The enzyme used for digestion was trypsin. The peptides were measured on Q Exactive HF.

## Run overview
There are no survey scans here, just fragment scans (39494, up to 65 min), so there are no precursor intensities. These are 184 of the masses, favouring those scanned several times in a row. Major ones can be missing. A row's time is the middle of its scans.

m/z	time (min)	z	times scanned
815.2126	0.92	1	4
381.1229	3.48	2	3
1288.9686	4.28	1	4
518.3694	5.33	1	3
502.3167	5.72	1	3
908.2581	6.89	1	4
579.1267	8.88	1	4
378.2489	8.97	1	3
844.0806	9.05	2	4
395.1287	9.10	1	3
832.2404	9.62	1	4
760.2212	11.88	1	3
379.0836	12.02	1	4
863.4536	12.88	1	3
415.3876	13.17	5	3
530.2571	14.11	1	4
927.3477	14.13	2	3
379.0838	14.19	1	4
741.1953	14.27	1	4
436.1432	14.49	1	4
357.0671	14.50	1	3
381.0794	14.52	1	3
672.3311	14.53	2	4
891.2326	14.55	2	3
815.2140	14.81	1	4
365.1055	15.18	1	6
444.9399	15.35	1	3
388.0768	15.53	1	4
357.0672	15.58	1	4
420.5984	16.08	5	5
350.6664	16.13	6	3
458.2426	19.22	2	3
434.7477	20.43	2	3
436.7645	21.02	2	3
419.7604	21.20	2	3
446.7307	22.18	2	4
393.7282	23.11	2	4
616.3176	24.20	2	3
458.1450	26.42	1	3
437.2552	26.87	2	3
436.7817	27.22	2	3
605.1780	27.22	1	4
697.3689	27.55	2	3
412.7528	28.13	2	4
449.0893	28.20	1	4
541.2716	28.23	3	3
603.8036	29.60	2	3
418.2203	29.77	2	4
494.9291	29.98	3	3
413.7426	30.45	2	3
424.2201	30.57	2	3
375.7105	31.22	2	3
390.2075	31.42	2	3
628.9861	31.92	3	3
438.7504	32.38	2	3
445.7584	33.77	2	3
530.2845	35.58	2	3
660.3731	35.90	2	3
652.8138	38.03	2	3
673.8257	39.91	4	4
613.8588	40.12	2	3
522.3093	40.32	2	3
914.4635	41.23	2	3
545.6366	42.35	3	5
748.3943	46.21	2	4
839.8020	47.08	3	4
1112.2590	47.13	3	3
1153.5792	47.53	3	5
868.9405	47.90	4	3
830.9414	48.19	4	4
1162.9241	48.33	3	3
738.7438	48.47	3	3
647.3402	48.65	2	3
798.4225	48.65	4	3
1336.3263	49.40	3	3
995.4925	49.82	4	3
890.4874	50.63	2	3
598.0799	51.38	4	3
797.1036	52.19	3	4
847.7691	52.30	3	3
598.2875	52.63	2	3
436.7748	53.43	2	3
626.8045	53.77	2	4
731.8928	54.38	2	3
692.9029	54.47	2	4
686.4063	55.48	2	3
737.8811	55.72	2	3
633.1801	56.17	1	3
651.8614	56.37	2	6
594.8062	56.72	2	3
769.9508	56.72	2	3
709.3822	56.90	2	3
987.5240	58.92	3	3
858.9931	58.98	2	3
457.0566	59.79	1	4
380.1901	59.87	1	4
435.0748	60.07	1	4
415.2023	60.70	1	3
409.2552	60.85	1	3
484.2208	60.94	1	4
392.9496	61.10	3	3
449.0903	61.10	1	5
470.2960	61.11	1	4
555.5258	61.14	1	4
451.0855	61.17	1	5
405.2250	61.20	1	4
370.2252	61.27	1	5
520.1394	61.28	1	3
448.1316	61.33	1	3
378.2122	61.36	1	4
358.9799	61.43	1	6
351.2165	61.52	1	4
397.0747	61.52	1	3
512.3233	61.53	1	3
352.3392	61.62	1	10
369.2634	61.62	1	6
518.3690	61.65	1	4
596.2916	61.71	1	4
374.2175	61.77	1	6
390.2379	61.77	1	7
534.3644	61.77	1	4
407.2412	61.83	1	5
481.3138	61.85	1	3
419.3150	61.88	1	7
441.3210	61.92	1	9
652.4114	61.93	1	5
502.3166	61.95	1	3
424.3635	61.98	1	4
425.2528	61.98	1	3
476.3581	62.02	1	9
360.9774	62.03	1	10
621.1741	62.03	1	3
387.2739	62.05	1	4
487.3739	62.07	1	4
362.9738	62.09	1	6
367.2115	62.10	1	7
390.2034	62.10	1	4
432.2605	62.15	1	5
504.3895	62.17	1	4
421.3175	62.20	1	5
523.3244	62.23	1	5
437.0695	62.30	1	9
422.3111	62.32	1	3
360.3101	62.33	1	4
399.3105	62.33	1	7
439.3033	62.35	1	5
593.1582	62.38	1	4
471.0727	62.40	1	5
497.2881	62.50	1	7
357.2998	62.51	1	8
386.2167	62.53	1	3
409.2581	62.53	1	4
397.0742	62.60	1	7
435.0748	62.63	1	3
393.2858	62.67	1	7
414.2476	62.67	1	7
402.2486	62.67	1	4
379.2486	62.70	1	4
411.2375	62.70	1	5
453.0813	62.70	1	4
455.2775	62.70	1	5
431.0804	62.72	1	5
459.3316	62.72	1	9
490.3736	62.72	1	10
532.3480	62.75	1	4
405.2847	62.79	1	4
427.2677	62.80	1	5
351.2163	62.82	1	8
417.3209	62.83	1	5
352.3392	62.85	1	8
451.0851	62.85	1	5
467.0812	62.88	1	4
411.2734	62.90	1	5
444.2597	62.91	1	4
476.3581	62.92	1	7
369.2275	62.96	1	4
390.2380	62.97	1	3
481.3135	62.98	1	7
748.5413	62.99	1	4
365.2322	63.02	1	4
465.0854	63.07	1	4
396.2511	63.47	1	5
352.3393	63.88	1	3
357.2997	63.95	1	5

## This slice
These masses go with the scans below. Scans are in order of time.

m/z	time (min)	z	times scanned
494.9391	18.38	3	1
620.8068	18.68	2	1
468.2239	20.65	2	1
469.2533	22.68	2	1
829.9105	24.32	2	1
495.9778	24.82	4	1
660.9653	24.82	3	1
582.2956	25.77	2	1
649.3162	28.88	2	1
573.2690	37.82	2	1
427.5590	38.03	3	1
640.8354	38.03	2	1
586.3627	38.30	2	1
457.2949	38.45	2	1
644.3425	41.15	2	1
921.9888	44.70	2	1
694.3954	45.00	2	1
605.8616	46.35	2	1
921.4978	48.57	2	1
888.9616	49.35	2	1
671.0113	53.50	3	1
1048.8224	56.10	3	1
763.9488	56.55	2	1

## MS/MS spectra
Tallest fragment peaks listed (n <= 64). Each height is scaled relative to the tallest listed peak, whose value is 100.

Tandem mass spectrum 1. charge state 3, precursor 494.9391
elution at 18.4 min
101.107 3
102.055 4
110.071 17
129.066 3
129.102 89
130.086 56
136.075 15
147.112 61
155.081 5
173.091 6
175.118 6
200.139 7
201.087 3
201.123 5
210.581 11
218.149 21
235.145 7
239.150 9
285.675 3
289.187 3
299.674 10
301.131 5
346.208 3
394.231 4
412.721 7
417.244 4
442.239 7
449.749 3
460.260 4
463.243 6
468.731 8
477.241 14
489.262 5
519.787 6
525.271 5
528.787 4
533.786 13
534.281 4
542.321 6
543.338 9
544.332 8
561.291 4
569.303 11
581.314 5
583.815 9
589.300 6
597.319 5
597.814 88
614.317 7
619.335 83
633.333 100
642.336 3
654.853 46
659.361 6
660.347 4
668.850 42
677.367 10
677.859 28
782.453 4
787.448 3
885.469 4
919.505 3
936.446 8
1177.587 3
Match: VRGERPEEIAGAAK - 99%
Annotation:
mz,ion
147.112,y1
218.149,y2
289.187,y3
346.208,y4
417.244,y5
885.469,y9
614.317,y12^2
442.239,b4
299.674,b5^2
412.721,b7^2
477.241,b8^2
533.786,b9^2
569.303,b10^2
597.814,b11^2
633.333,b12^2
668.850,b13^2
129.102,y1-H2O
130.086,y1-NH3
200.139,y2-H2O
201.123,y2-NH3
239.150,b2-NH3
581.314,b5-NH3
936.446,b8-NH3
468.731,b8-NH3^2
525.271,b9-NH3^2
1177.587,b11-NH3
589.300,b11-NH3^2
489.262,prec-NH3^3
129.066,AG internal
101.107,imm(K)
102.055,imm(E)

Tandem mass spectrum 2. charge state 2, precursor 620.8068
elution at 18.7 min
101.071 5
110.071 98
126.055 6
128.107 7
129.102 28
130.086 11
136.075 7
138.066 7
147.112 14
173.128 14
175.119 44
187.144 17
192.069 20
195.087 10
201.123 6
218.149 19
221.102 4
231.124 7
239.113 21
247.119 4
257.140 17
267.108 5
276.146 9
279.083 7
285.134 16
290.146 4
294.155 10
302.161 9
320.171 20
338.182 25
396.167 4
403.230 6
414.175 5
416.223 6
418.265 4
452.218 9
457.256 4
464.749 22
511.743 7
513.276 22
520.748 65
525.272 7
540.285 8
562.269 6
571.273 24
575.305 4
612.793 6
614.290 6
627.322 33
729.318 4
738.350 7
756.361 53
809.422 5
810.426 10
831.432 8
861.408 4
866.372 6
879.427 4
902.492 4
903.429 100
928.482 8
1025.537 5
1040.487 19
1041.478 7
Match: VTHFESHIDR - 99%
Annotation:
mz,ion
175.119,y1
290.146,y2
403.230,y3
540.285,y4
627.322,y5
756.361,y6
903.429,y7
452.218,y7^2
1040.487,y8
520.748,y8^2
571.273,y9^2
201.123,b2
338.182,b3
614.290,b5
738.350,y6-H2O
511.743,y8-H2O^2
562.269,y9-H2O^2
320.171,b3-H2O
173.128,a2
221.102,TH-H2O internal
239.113,TH internal
257.140,HF-CO internal
285.134,HF internal
396.167,HFE-H2O internal
414.175,HFE internal
110.071,imm(H)

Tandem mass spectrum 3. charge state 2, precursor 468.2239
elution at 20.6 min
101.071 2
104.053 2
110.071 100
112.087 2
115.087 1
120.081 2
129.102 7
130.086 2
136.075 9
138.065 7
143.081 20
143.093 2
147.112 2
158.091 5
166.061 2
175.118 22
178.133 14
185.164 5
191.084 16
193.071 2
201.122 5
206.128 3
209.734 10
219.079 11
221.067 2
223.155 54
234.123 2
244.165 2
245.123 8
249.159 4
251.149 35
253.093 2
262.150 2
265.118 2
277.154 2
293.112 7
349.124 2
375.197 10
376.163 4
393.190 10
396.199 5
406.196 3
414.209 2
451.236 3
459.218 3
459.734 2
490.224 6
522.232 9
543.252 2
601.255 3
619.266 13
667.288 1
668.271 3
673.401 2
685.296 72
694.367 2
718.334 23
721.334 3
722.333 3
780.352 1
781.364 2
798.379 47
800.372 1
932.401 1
Match: HLYEMSR - 99%
Annotation:
mz,ion
175.118,y1
262.150,y2
393.190,y3
522.232,y4
685.296,y5
798.379,y6
251.149,b2
414.209,b3
543.252,b4
158.091,y1-NH3
245.123,y2-NH3
376.163,y3-NH3
667.288,y5-H2O
668.271,y5-NH3
396.199,b3-H2O
223.155,a2
459.218,prec-H2O^2
249.159,LY-CO internal
265.118,YE-CO internal
277.154,LY internal
293.112,YE internal
406.196,LYE internal
104.053,imm(M)
110.071,imm(H)
112.087,imm(R-NH3)
136.075,imm(Y)
Apparently also in the isolation window: SMVEDAER (2+, m/z 468.71): b2 219.079, y3 375.197, y4 490.224, y5 619.266, y6 718.334

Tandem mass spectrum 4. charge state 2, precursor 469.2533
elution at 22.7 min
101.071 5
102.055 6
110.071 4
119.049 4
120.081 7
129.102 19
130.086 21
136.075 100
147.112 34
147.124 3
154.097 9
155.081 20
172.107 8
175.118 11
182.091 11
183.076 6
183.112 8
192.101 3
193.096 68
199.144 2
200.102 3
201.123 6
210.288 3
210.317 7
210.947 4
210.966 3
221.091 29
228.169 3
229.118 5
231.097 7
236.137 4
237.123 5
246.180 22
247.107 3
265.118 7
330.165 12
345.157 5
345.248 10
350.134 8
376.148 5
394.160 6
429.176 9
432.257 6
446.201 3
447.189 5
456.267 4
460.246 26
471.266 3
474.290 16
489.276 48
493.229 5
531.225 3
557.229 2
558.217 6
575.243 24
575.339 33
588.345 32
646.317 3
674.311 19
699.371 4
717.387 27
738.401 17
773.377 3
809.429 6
Match: QAYTEVVK - 99%
Annotation:
mz,ion
147.112,y1
246.180,y2
345.248,y3
474.290,y4
575.339,y5
738.401,y6
809.429,y7
200.102,b2
129.102,y1-H2O
130.086,y1-NH3
228.169,y2-H2O
182.091,b2-H2O
183.076,b2-NH3
345.157,b3-H2O
446.201,b4-H2O
447.189,b4-NH3
575.243,b5-H2O
674.311,b6-H2O
773.377,b7-H2O
101.071,a1
172.107,a2
460.246,prec-H2O^2
199.144,VV internal
201.123,EV-CO internal
229.118,EV internal
231.097,TE internal
237.123,YT-CO internal
247.107,YT-H2O internal
265.118,YT internal
330.165,TEV internal
376.148,YTE-H2O internal
394.160,YTE internal
493.229,YTEV internal
102.055,imm(E)
136.075,imm(Y)
Apparently also in the isolation window: GYEVGGTVR (2+, m/z 469.24): y1 175.118, b2 221.091, b3 350.134, y4 432.257, y5 489.276, y6 588.345, y7 717.387

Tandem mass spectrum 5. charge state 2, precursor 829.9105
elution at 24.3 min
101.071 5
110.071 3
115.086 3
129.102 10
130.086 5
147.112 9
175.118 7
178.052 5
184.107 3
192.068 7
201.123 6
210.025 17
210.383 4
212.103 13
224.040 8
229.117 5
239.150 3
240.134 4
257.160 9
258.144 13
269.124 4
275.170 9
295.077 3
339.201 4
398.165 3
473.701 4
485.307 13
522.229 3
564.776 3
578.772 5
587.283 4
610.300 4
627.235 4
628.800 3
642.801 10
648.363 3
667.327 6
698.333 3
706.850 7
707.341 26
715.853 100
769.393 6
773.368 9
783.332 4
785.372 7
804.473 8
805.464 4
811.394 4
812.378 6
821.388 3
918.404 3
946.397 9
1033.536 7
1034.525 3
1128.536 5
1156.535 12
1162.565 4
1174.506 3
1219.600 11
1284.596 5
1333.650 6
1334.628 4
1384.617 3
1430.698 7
Match: IDPNGENDRYPLQK - 99%
Annotation:
mz,ion
147.112,y1
275.170,y2
485.307,y4
648.363,y5
804.473,y6
1033.536,y8
1162.565,y9
1219.600,y10
610.300,y10^2
1333.650,y11
667.327,y11^2
1430.698,y12
715.853,y12^2
773.368,y13^2
229.117,b2
1174.506,b10
129.102,y1-H2O
130.086,y1-NH3
257.160,y2-H2O
258.144,y2-NH3
706.850,y12-H2O^2
707.341,y12-NH3^2
201.123,a2
821.388,prec-NH3^2
184.107,PN-CO internal
212.103,PN internal
269.124,PNG internal
339.201,PLQ internal
398.165,PNGE internal
627.235,PNGEND internal
101.071,imm(Q)

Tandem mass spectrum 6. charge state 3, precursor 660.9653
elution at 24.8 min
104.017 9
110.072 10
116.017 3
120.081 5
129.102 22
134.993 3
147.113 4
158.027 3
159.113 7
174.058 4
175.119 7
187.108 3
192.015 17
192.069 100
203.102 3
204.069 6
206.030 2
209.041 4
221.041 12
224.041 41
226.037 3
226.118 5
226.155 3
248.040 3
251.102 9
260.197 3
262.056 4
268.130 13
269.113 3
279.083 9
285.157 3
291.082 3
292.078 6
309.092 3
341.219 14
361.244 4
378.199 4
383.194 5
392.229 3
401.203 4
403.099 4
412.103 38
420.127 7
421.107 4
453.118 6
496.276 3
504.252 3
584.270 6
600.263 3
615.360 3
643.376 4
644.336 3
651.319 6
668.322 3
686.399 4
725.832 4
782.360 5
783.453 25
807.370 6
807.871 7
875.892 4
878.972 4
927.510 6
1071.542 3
Match: TEHYDRYPHMFSGGQR - 90%
Annotation:
mz,ion
175.119,y1
504.252,y5
651.319,y6
782.360,y7
668.322,y11^2
725.832,y12^2
807.370,y13^2
875.892,y14^2
584.270,y14^3
600.263,b9^2
203.102,a2
110.072,imm(H)
120.081,imm(F)
807.871,y13^2 M+1

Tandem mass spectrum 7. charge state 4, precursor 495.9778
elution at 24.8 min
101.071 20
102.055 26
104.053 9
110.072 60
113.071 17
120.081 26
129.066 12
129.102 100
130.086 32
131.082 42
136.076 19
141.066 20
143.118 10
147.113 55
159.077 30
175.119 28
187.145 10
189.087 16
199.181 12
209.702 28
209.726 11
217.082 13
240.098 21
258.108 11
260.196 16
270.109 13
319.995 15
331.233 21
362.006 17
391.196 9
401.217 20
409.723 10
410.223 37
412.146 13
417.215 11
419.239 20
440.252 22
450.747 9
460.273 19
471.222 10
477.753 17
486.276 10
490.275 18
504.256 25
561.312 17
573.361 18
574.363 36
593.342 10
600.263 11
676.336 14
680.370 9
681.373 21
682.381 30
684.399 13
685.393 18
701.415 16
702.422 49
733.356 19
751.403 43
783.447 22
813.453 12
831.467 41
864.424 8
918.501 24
The same neutral mass as scan 6, at another charge and at about the same time. The peaks in common include scan 6's b9^2, y1 and y5.
Match: TEHYDRYPHMFSGGQR - 90%
Annotation:
mz,ion
175.119,y1
417.215,y4
504.256,y5
600.263,b9^2
101.071,imm(Q)
102.055,imm(E)
104.053,imm(M)
110.072,imm(H)
120.081,imm(F)
136.076,imm(Y)
Apparently also in the isolation window: ASEQLEAIK (2+, m/z 494.77): y1 147.113, b2 159.077, y2 260.196, y3 331.233, y4 460.273, y5 573.361, y6 701.415

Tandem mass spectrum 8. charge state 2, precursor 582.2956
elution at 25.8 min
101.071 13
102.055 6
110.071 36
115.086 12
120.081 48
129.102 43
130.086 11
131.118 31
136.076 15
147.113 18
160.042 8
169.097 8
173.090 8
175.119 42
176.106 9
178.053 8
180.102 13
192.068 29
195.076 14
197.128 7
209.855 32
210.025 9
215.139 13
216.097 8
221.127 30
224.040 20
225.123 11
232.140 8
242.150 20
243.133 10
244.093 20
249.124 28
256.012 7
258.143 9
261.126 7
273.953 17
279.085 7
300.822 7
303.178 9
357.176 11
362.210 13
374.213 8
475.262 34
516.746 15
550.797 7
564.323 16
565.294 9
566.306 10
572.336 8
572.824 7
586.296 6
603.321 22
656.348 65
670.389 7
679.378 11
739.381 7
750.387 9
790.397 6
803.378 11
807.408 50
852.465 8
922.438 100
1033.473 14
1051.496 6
Match: LQDGFQTAAGR - 99%
Annotation:
mz,ion
175.119,y1
232.140,y2
303.178,y3
374.213,y4
475.262,y5
603.321,y6
750.387,y7
807.408,y8
922.438,y9
242.150,b2
357.176,b3
586.296,y6-NH3
1033.473,y10-NH3
516.746,y10-H2O^2
225.123,b2-NH3
101.071,imm(Q)
120.081,imm(F)

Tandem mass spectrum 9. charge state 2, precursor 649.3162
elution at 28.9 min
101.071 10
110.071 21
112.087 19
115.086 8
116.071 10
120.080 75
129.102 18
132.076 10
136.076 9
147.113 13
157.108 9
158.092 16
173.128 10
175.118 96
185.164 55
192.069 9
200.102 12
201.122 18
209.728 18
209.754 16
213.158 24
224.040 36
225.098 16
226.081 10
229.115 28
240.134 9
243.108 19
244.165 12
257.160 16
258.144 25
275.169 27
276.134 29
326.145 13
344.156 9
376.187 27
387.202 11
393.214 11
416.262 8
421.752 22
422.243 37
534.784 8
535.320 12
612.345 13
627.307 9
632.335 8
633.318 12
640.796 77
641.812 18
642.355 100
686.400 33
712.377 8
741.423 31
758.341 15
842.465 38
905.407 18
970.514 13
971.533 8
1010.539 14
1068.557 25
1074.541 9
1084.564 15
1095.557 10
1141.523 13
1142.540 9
Match: RGENEATFFAR - 80%
Annotation:
mz,ion
175.118,y1
712.377,y6
1141.523,y10
758.341,b7
905.407,b8
157.108,y1-H2O
158.092,y1-NH3
326.145,b3-NH3
640.796,prec-NH3^2
112.087,imm(R-NH3)
120.080,imm(F)

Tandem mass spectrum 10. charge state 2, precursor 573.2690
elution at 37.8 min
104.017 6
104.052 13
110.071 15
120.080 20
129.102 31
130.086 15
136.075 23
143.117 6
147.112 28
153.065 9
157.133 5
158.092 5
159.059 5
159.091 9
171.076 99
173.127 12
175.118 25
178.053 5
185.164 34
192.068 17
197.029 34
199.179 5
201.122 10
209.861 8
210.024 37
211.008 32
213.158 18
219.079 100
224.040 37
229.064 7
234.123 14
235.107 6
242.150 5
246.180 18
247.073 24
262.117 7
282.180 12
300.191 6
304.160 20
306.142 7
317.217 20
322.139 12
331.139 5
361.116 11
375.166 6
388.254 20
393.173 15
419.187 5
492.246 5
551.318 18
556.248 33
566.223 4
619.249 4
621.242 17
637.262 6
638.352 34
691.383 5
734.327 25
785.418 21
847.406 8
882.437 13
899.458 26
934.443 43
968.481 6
Match: DMNFSYAAVK - 99%
Annotation:
mz,ion
147.112,y1
246.180,y2
317.217,y3
388.254,y4
551.318,y5
638.352,y6
785.418,y7
899.458,y8
247.073,b2
361.116,b3
129.102,y1-H2O
130.086,y1-NH3
300.191,y3-NH3
882.437,y8-NH3
229.064,b2-H2O
219.079,a2
242.150,AAV internal
306.142,YAA internal
322.139,SYA internal
393.173,SYAA internal
104.052,imm(M)
120.080,imm(F)
136.075,imm(Y)

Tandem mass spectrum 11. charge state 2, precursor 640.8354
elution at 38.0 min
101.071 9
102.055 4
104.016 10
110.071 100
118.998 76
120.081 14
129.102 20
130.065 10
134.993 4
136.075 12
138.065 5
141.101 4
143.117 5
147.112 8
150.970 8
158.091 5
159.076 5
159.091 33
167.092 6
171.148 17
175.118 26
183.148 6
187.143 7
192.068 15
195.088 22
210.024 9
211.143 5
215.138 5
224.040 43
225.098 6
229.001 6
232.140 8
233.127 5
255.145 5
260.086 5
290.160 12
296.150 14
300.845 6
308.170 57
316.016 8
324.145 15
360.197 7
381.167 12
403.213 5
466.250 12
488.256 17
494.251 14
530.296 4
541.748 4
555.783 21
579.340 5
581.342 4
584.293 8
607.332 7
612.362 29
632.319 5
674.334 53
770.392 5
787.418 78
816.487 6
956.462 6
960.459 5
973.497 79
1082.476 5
Match: IGHWLWQQGR - 99%
Annotation:
mz,ion
175.118,y1
232.140,y2
360.197,y3
488.256,y4
674.334,y5
787.418,y6
973.497,y7
555.783,y8^2
584.293,y9^2
308.170,b3
494.251,b4
607.332,b5
158.091,y1-NH3
770.392,y6-NH3
290.160,b3-H2O
143.117,a2
579.340,a5
632.319,prec-NH3^2
167.092,GH-CO internal
195.088,GH internal
296.150,HW-CO internal
324.145,HW internal
381.167,GHW internal
101.071,imm(Q)
110.071,imm(H)
159.091,imm(W)

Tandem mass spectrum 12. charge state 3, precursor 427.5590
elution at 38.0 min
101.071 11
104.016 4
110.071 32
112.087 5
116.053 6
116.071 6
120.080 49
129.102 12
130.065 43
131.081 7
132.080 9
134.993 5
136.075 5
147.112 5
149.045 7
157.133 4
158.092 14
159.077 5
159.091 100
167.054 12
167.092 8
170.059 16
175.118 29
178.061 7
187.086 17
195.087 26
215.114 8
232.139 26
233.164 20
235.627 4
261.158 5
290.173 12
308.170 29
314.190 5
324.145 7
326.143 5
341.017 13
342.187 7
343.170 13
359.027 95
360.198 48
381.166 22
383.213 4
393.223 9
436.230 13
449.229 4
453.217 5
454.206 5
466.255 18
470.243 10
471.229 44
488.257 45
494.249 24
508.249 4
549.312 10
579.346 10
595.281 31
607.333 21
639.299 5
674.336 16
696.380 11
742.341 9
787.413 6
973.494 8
Same neutral mass as scan 11, in a different charge state and at about the same time. Shared peaks include scan 11's b5, y1, y2, y3, y4, y5, y6 and y7.
Match: IGHWLWQQGR - 99%
Annotation:
mz,ion
175.118,y1
232.139,y2
360.198,y3
488.257,y4
674.336,y5
787.413,y6
973.494,y7
308.170,b3
494.249,b4
607.333,b5
158.092,y1-NH3
215.114,y2-NH3
342.187,y3-H2O
343.170,y3-NH3
470.243,y4-H2O
471.229,y4-NH3
466.255,a4
167.092,GH-CO internal
195.087,GH internal
324.145,HW internal
381.166,GHW internal
101.071,imm(Q)
110.071,imm(H)
112.087,imm(R-NH3)
159.091,imm(W)

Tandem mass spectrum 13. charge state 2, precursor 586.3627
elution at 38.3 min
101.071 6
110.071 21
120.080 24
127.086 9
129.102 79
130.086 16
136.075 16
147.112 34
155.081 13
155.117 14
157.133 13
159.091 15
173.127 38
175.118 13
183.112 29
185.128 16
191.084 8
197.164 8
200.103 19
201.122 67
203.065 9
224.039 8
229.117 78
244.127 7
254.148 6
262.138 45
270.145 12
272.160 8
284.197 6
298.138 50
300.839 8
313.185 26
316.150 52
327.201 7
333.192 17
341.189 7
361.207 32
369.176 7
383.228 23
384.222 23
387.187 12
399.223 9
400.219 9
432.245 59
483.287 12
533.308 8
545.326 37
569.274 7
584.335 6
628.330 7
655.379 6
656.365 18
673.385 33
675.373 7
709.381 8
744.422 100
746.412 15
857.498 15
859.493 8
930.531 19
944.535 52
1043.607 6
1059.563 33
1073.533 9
Match: KLAIAAASIWK - 90%
Annotation:
mz,ion
147.112,y1
333.192,y2
533.308,y4
675.373,y6
746.412,y7
859.493,y8
930.531,y9
1043.607,y10
129.102,y1-H2O
130.086,y1-NH3
159.091,imm(W)
Apparently also in the isolation window: LDSLAQIAVDK (2+, m/z 586.83): b2 229.117, y2 262.138, b3 316.150, y3 361.207, y5 545.326, y6 673.385, y7 744.422, y8 857.498, y9 944.535, y10 1059.563

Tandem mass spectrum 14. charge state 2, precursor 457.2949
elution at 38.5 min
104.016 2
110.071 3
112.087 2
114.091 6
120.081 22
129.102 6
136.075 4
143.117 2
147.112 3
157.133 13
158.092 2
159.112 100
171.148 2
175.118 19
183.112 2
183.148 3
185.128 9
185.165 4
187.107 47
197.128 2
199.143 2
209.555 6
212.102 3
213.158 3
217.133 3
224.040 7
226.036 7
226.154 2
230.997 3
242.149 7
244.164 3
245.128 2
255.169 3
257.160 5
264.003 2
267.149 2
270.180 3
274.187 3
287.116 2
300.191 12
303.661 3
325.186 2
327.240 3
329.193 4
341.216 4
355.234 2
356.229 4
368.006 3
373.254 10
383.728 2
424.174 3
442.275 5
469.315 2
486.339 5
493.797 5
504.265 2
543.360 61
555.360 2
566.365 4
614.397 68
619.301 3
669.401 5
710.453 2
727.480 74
Match: SVLAGIVVR - 99%
Annotation:
mz,ion
175.118,y1
274.187,y2
373.254,y3
486.339,y4
543.360,y5
614.397,y6
727.480,y7
187.107,b2
300.191,b3
158.092,y1-NH3
257.160,y2-NH3
356.229,y3-NH3
469.315,y4-NH3
710.453,y7-NH3
159.112,a2
157.133,LA-CO internal
171.148,VV-CO internal
185.128,LA internal
185.165,VL-CO internal
199.143,VV internal
213.158,VL internal
242.149,LAG internal
270.180,GIV internal
341.216,VLAG internal
355.234,LAGI internal
112.087,imm(R-NH3)

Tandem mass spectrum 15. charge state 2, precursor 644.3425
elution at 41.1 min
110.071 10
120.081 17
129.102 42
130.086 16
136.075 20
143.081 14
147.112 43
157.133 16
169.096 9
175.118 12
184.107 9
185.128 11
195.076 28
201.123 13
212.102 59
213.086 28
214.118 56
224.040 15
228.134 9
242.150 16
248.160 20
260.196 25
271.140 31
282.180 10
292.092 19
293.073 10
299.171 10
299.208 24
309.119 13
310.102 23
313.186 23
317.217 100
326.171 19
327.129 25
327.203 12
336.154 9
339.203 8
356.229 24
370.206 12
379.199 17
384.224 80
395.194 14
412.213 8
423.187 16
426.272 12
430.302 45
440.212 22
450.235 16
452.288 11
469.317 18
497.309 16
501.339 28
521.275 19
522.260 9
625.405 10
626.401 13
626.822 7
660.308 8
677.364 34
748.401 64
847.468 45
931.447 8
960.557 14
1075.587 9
Match: NPDIVAGVAAMTK selected as M+1 - 99%
Annotation:
mz,ion
147.112,y1
248.160,y2
379.199,y3
450.235,y4
521.275,y5
677.364,y7
748.401,y8
847.468,y9
960.557,y10
1075.587,y11
212.102,b2
327.129,b3
440.212,b4
129.102,y1-H2O
130.086,y1-NH3
195.076,b2-NH3
309.119,b3-H2O
310.102,b3-NH3
423.187,b4-NH3
184.107,a2
228.134,VAG internal
242.150,VAA internal
299.171,AGVA internal
326.171,PDI internal
327.203,VAGV internal

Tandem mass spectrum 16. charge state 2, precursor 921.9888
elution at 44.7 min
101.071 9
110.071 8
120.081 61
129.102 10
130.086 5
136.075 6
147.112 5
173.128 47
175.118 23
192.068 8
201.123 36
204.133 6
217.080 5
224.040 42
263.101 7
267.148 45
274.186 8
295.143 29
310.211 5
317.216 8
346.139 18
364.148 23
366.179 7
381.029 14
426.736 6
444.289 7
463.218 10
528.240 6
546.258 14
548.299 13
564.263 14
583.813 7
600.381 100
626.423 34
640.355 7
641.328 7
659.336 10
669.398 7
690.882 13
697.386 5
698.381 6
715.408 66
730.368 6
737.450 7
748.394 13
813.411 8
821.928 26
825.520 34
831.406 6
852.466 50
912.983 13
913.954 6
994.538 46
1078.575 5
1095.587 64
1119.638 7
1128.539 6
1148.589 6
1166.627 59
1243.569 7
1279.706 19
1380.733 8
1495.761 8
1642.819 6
Match: TVFDTLATAAHN[Deamidated]GVAVVR - 99%
Annotation:
mz,ion
175.118,y1
274.186,y2
444.289,y4
600.381,y6
715.408,y7
852.466,y8
994.538,y10
1095.587,y11
548.299,y11^2
1166.627,y12
583.813,y12^2
1279.706,y13
640.355,y13^2
1380.733,y14
690.882,y14^2
1495.761,y15
821.928,y16^2
201.123,b2
463.218,b4
564.263,b5
748.394,b7
698.381,y7-NH3
1078.575,y11-NH3
813.411,y16-NH3^2
546.258,b5-H2O
659.336,b6-H2O
730.368,b7-H2O
173.128,a2
912.983,prec-H2O^2
217.080,DT internal
263.101,FD internal
346.139,FDT-H2O internal
364.148,FDT internal
110.071,imm(H)
120.081,imm(F)

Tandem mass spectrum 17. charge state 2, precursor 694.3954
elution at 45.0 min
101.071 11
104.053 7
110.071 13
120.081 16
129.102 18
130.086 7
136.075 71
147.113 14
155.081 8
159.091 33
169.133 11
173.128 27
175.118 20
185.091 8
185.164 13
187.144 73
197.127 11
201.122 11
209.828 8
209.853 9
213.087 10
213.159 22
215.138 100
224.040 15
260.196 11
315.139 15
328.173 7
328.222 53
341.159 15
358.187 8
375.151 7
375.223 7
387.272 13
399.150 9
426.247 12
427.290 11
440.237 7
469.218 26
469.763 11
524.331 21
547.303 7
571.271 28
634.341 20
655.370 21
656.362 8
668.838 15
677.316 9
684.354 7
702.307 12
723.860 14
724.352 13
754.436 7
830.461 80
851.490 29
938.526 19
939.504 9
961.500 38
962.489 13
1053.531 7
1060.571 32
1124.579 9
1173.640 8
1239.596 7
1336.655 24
Match: TLIVMPVSTADIK - 99%
Annotation:
mz,ion
147.113,y1
260.196,y2
375.223,y3
547.303,y5
634.341,y6
830.461,y8
961.500,y9
1060.571,y10
215.138,b2
328.222,b3
427.290,b4
129.102,y1-H2O
130.086,y1-NH3
197.127,b2-H2O
187.144,a2
375.151,STAD internal
571.271,PVSTAD internal
104.053,imm(M)
Apparently also in the isolation window: GGYPGWQPDADSPVMHLVR (3+, m/z 694.67): y1 175.118, y3 387.272, y4 524.331, y5 655.370, y6 754.436, y7 851.490, y8 938.526, y10 1124.579

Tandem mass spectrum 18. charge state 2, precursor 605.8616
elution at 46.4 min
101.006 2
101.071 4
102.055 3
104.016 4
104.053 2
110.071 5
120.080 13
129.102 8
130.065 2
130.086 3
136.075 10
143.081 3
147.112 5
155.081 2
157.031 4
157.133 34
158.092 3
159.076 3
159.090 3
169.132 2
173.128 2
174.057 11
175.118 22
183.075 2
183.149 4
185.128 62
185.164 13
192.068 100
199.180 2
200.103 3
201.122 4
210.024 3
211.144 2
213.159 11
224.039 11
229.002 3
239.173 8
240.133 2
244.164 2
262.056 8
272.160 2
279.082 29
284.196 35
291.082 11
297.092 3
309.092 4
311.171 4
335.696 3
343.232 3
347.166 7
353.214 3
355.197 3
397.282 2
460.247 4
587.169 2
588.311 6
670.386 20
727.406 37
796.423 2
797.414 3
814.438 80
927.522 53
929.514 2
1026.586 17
Match: ALVLSGPLLGDR - 99%
Annotation:
mz,ion
175.118,y1
347.166,y3
460.247,y4
670.386,y6
335.696,y6^2
727.406,y7
814.438,y8
927.522,y9
1026.586,y10
185.128,b2
284.196,b3
397.282,b4
158.092,y1-NH3
796.423,y8-H2O
797.414,y8-NH3
157.133,a2
155.081,GP internal
173.128,LS-CO internal
183.149,PL-CO internal
185.164,LV-CO internal
201.122,LS internal
211.144,PL internal
213.159,LV internal
355.197,LSGP internal

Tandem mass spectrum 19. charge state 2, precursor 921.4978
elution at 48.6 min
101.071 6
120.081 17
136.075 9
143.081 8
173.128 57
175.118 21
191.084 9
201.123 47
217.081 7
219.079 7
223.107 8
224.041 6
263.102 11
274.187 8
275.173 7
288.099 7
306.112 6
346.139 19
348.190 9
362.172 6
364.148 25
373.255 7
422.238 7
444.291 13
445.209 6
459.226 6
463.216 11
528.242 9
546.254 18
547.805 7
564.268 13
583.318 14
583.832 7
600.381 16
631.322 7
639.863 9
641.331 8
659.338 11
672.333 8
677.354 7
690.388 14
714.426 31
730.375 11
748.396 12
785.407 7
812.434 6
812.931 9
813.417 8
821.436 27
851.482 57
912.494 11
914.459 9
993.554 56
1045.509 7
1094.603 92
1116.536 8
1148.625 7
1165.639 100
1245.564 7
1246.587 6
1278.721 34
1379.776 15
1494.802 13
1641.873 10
Relative to scan 16, the neutral mass is about 0.98 Da lighter. The peaks in common include scan 16's b2, b4, b5, y1, y2, y4 and y6. Shifted by that mass, divided by the ion's charge: scan 16's y7 to 714.426, y8 to 851.482, y10 to 993.554, y11 to 1094.603, y11^2 to 547.805.
Match: TVFDTLATAAHNGVAVVR - 99%
Annotation:
mz,ion
175.118,y1
274.187,y2
373.255,y3
444.291,y4
600.381,y6
714.426,y7
851.482,y8
993.554,y10
1094.603,y11
547.805,y11^2
1165.639,y12
583.318,y12^2
1278.721,y13
639.863,y13^2
1379.776,y14
690.388,y14^2
1494.802,y15
1641.873,y16
821.436,y16^2
201.123,b2
348.190,b3
463.216,b4
564.268,b5
677.354,b6
812.434,y16-H2O^2
812.931,y16-NH3^2
445.209,b4-H2O
546.254,b5-H2O
659.338,b6-H2O
730.375,b7-H2O
173.128,a2
912.494,prec-H2O^2
143.081,AA internal
217.081,DT internal
263.102,FD internal
346.139,FDT-H2O internal
362.172,VFD internal
364.148,FDT internal
120.081,imm(F)

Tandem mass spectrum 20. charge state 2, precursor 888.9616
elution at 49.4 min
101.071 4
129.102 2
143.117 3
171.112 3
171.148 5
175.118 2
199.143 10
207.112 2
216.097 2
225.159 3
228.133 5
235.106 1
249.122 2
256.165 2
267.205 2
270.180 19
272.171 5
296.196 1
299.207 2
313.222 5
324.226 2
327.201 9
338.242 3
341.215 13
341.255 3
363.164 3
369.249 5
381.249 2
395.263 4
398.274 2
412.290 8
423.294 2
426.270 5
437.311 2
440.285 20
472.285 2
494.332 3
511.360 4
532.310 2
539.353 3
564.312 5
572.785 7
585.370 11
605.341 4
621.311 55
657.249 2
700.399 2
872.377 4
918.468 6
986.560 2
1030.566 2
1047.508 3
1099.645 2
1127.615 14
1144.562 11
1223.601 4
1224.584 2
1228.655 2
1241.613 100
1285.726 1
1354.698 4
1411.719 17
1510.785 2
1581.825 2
Match: EFSQWLQQVVAADKK - 60% / SFQWTPPTQVPGLYR - 10%
The fragments do not clearly separate these candidates.
Annotation (first sequence):
mz,ion
532.310,y5
986.560,y9
1099.645,y10
1285.726,y11
129.102,y1-H2O
249.122,a2
101.071,imm(Q)

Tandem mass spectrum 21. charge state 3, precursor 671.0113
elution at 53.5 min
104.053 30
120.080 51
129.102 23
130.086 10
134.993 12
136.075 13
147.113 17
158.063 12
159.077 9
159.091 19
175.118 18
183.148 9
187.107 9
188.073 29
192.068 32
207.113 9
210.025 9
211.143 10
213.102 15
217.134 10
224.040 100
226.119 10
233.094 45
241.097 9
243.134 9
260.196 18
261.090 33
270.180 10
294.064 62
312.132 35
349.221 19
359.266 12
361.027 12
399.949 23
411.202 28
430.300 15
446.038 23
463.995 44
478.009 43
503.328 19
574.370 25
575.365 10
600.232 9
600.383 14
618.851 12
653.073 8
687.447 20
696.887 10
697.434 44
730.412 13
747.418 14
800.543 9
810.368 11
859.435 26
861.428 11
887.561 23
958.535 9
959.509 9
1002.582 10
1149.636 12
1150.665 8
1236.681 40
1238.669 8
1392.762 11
Match: MEEGATGVSFDSLLASLRK - 99%
Annotation:
mz,ion
147.113,y1
503.328,y4
574.370,y5
687.447,y6
800.543,y7
887.561,y8
1002.582,y9
1236.681,y11
618.851,y11^2
1392.762,y13
696.887,y13^2
747.418,y14^2
261.090,b2
129.102,y1-H2O
130.086,y1-NH3
233.094,a2
104.053,imm(M)
120.080,imm(F)

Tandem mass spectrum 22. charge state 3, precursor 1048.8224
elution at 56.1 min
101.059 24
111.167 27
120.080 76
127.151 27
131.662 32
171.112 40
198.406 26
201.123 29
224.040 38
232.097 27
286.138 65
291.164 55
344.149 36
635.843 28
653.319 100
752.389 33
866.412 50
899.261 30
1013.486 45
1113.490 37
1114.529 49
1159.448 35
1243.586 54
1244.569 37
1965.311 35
Match: unidentified

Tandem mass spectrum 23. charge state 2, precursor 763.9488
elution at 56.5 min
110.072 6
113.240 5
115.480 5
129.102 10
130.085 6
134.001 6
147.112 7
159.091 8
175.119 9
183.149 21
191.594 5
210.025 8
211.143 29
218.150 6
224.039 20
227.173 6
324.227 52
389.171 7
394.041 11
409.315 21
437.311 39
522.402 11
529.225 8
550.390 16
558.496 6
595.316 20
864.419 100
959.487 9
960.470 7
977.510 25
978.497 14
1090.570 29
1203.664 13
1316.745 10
Match: IPLLLLPGDVYASR - 99%
Annotation:
mz,ion
175.119,y1
595.316,y5
864.419,y8
977.510,y9
1090.570,y10
1203.664,y11
1316.745,y12
211.143,b2
324.227,b3
437.311,b4
550.390,b5
959.487,y9-H2O
960.470,y9-NH3
183.149,a2
409.315,a4
522.402,a5
227.173,LL internal

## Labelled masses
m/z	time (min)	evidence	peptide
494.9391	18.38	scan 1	VRGERPEEIAGAAK
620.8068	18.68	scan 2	VTHFESHIDR
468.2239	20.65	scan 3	HLYEMSR
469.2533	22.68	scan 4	QAYTEVVK
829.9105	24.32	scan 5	IDPNGENDRYPLQK
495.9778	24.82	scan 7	TEHYDRYPHMFSGGQR
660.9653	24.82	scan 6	TEHYDRYPHMFSGGQR
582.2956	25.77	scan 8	LQDGFQTAAGR
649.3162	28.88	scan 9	RGENEATFFAR (uncertain)
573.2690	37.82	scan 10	DMNFSYAAVK
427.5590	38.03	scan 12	IGHWLWQQGR
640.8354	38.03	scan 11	IGHWLWQQGR
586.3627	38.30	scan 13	KLAIAAASIWK
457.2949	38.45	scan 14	SVLAGIVVR
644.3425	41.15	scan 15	NPDIVAGVAAMTK selected as M+1
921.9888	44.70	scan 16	TVFDTLATAAHN[Deamidated]GVAVVR
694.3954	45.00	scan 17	TLIVMPVSTADIK
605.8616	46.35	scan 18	ALVLSGPLLGDR
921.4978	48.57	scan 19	TVFDTLATAAHNGVAVVR
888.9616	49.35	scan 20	EFSQWLQQVVAADKK (uncertain)
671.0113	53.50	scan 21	MEEGATGVSFDSLLASLRK
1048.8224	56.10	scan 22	unknown
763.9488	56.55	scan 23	IPLLLLPGDVYASR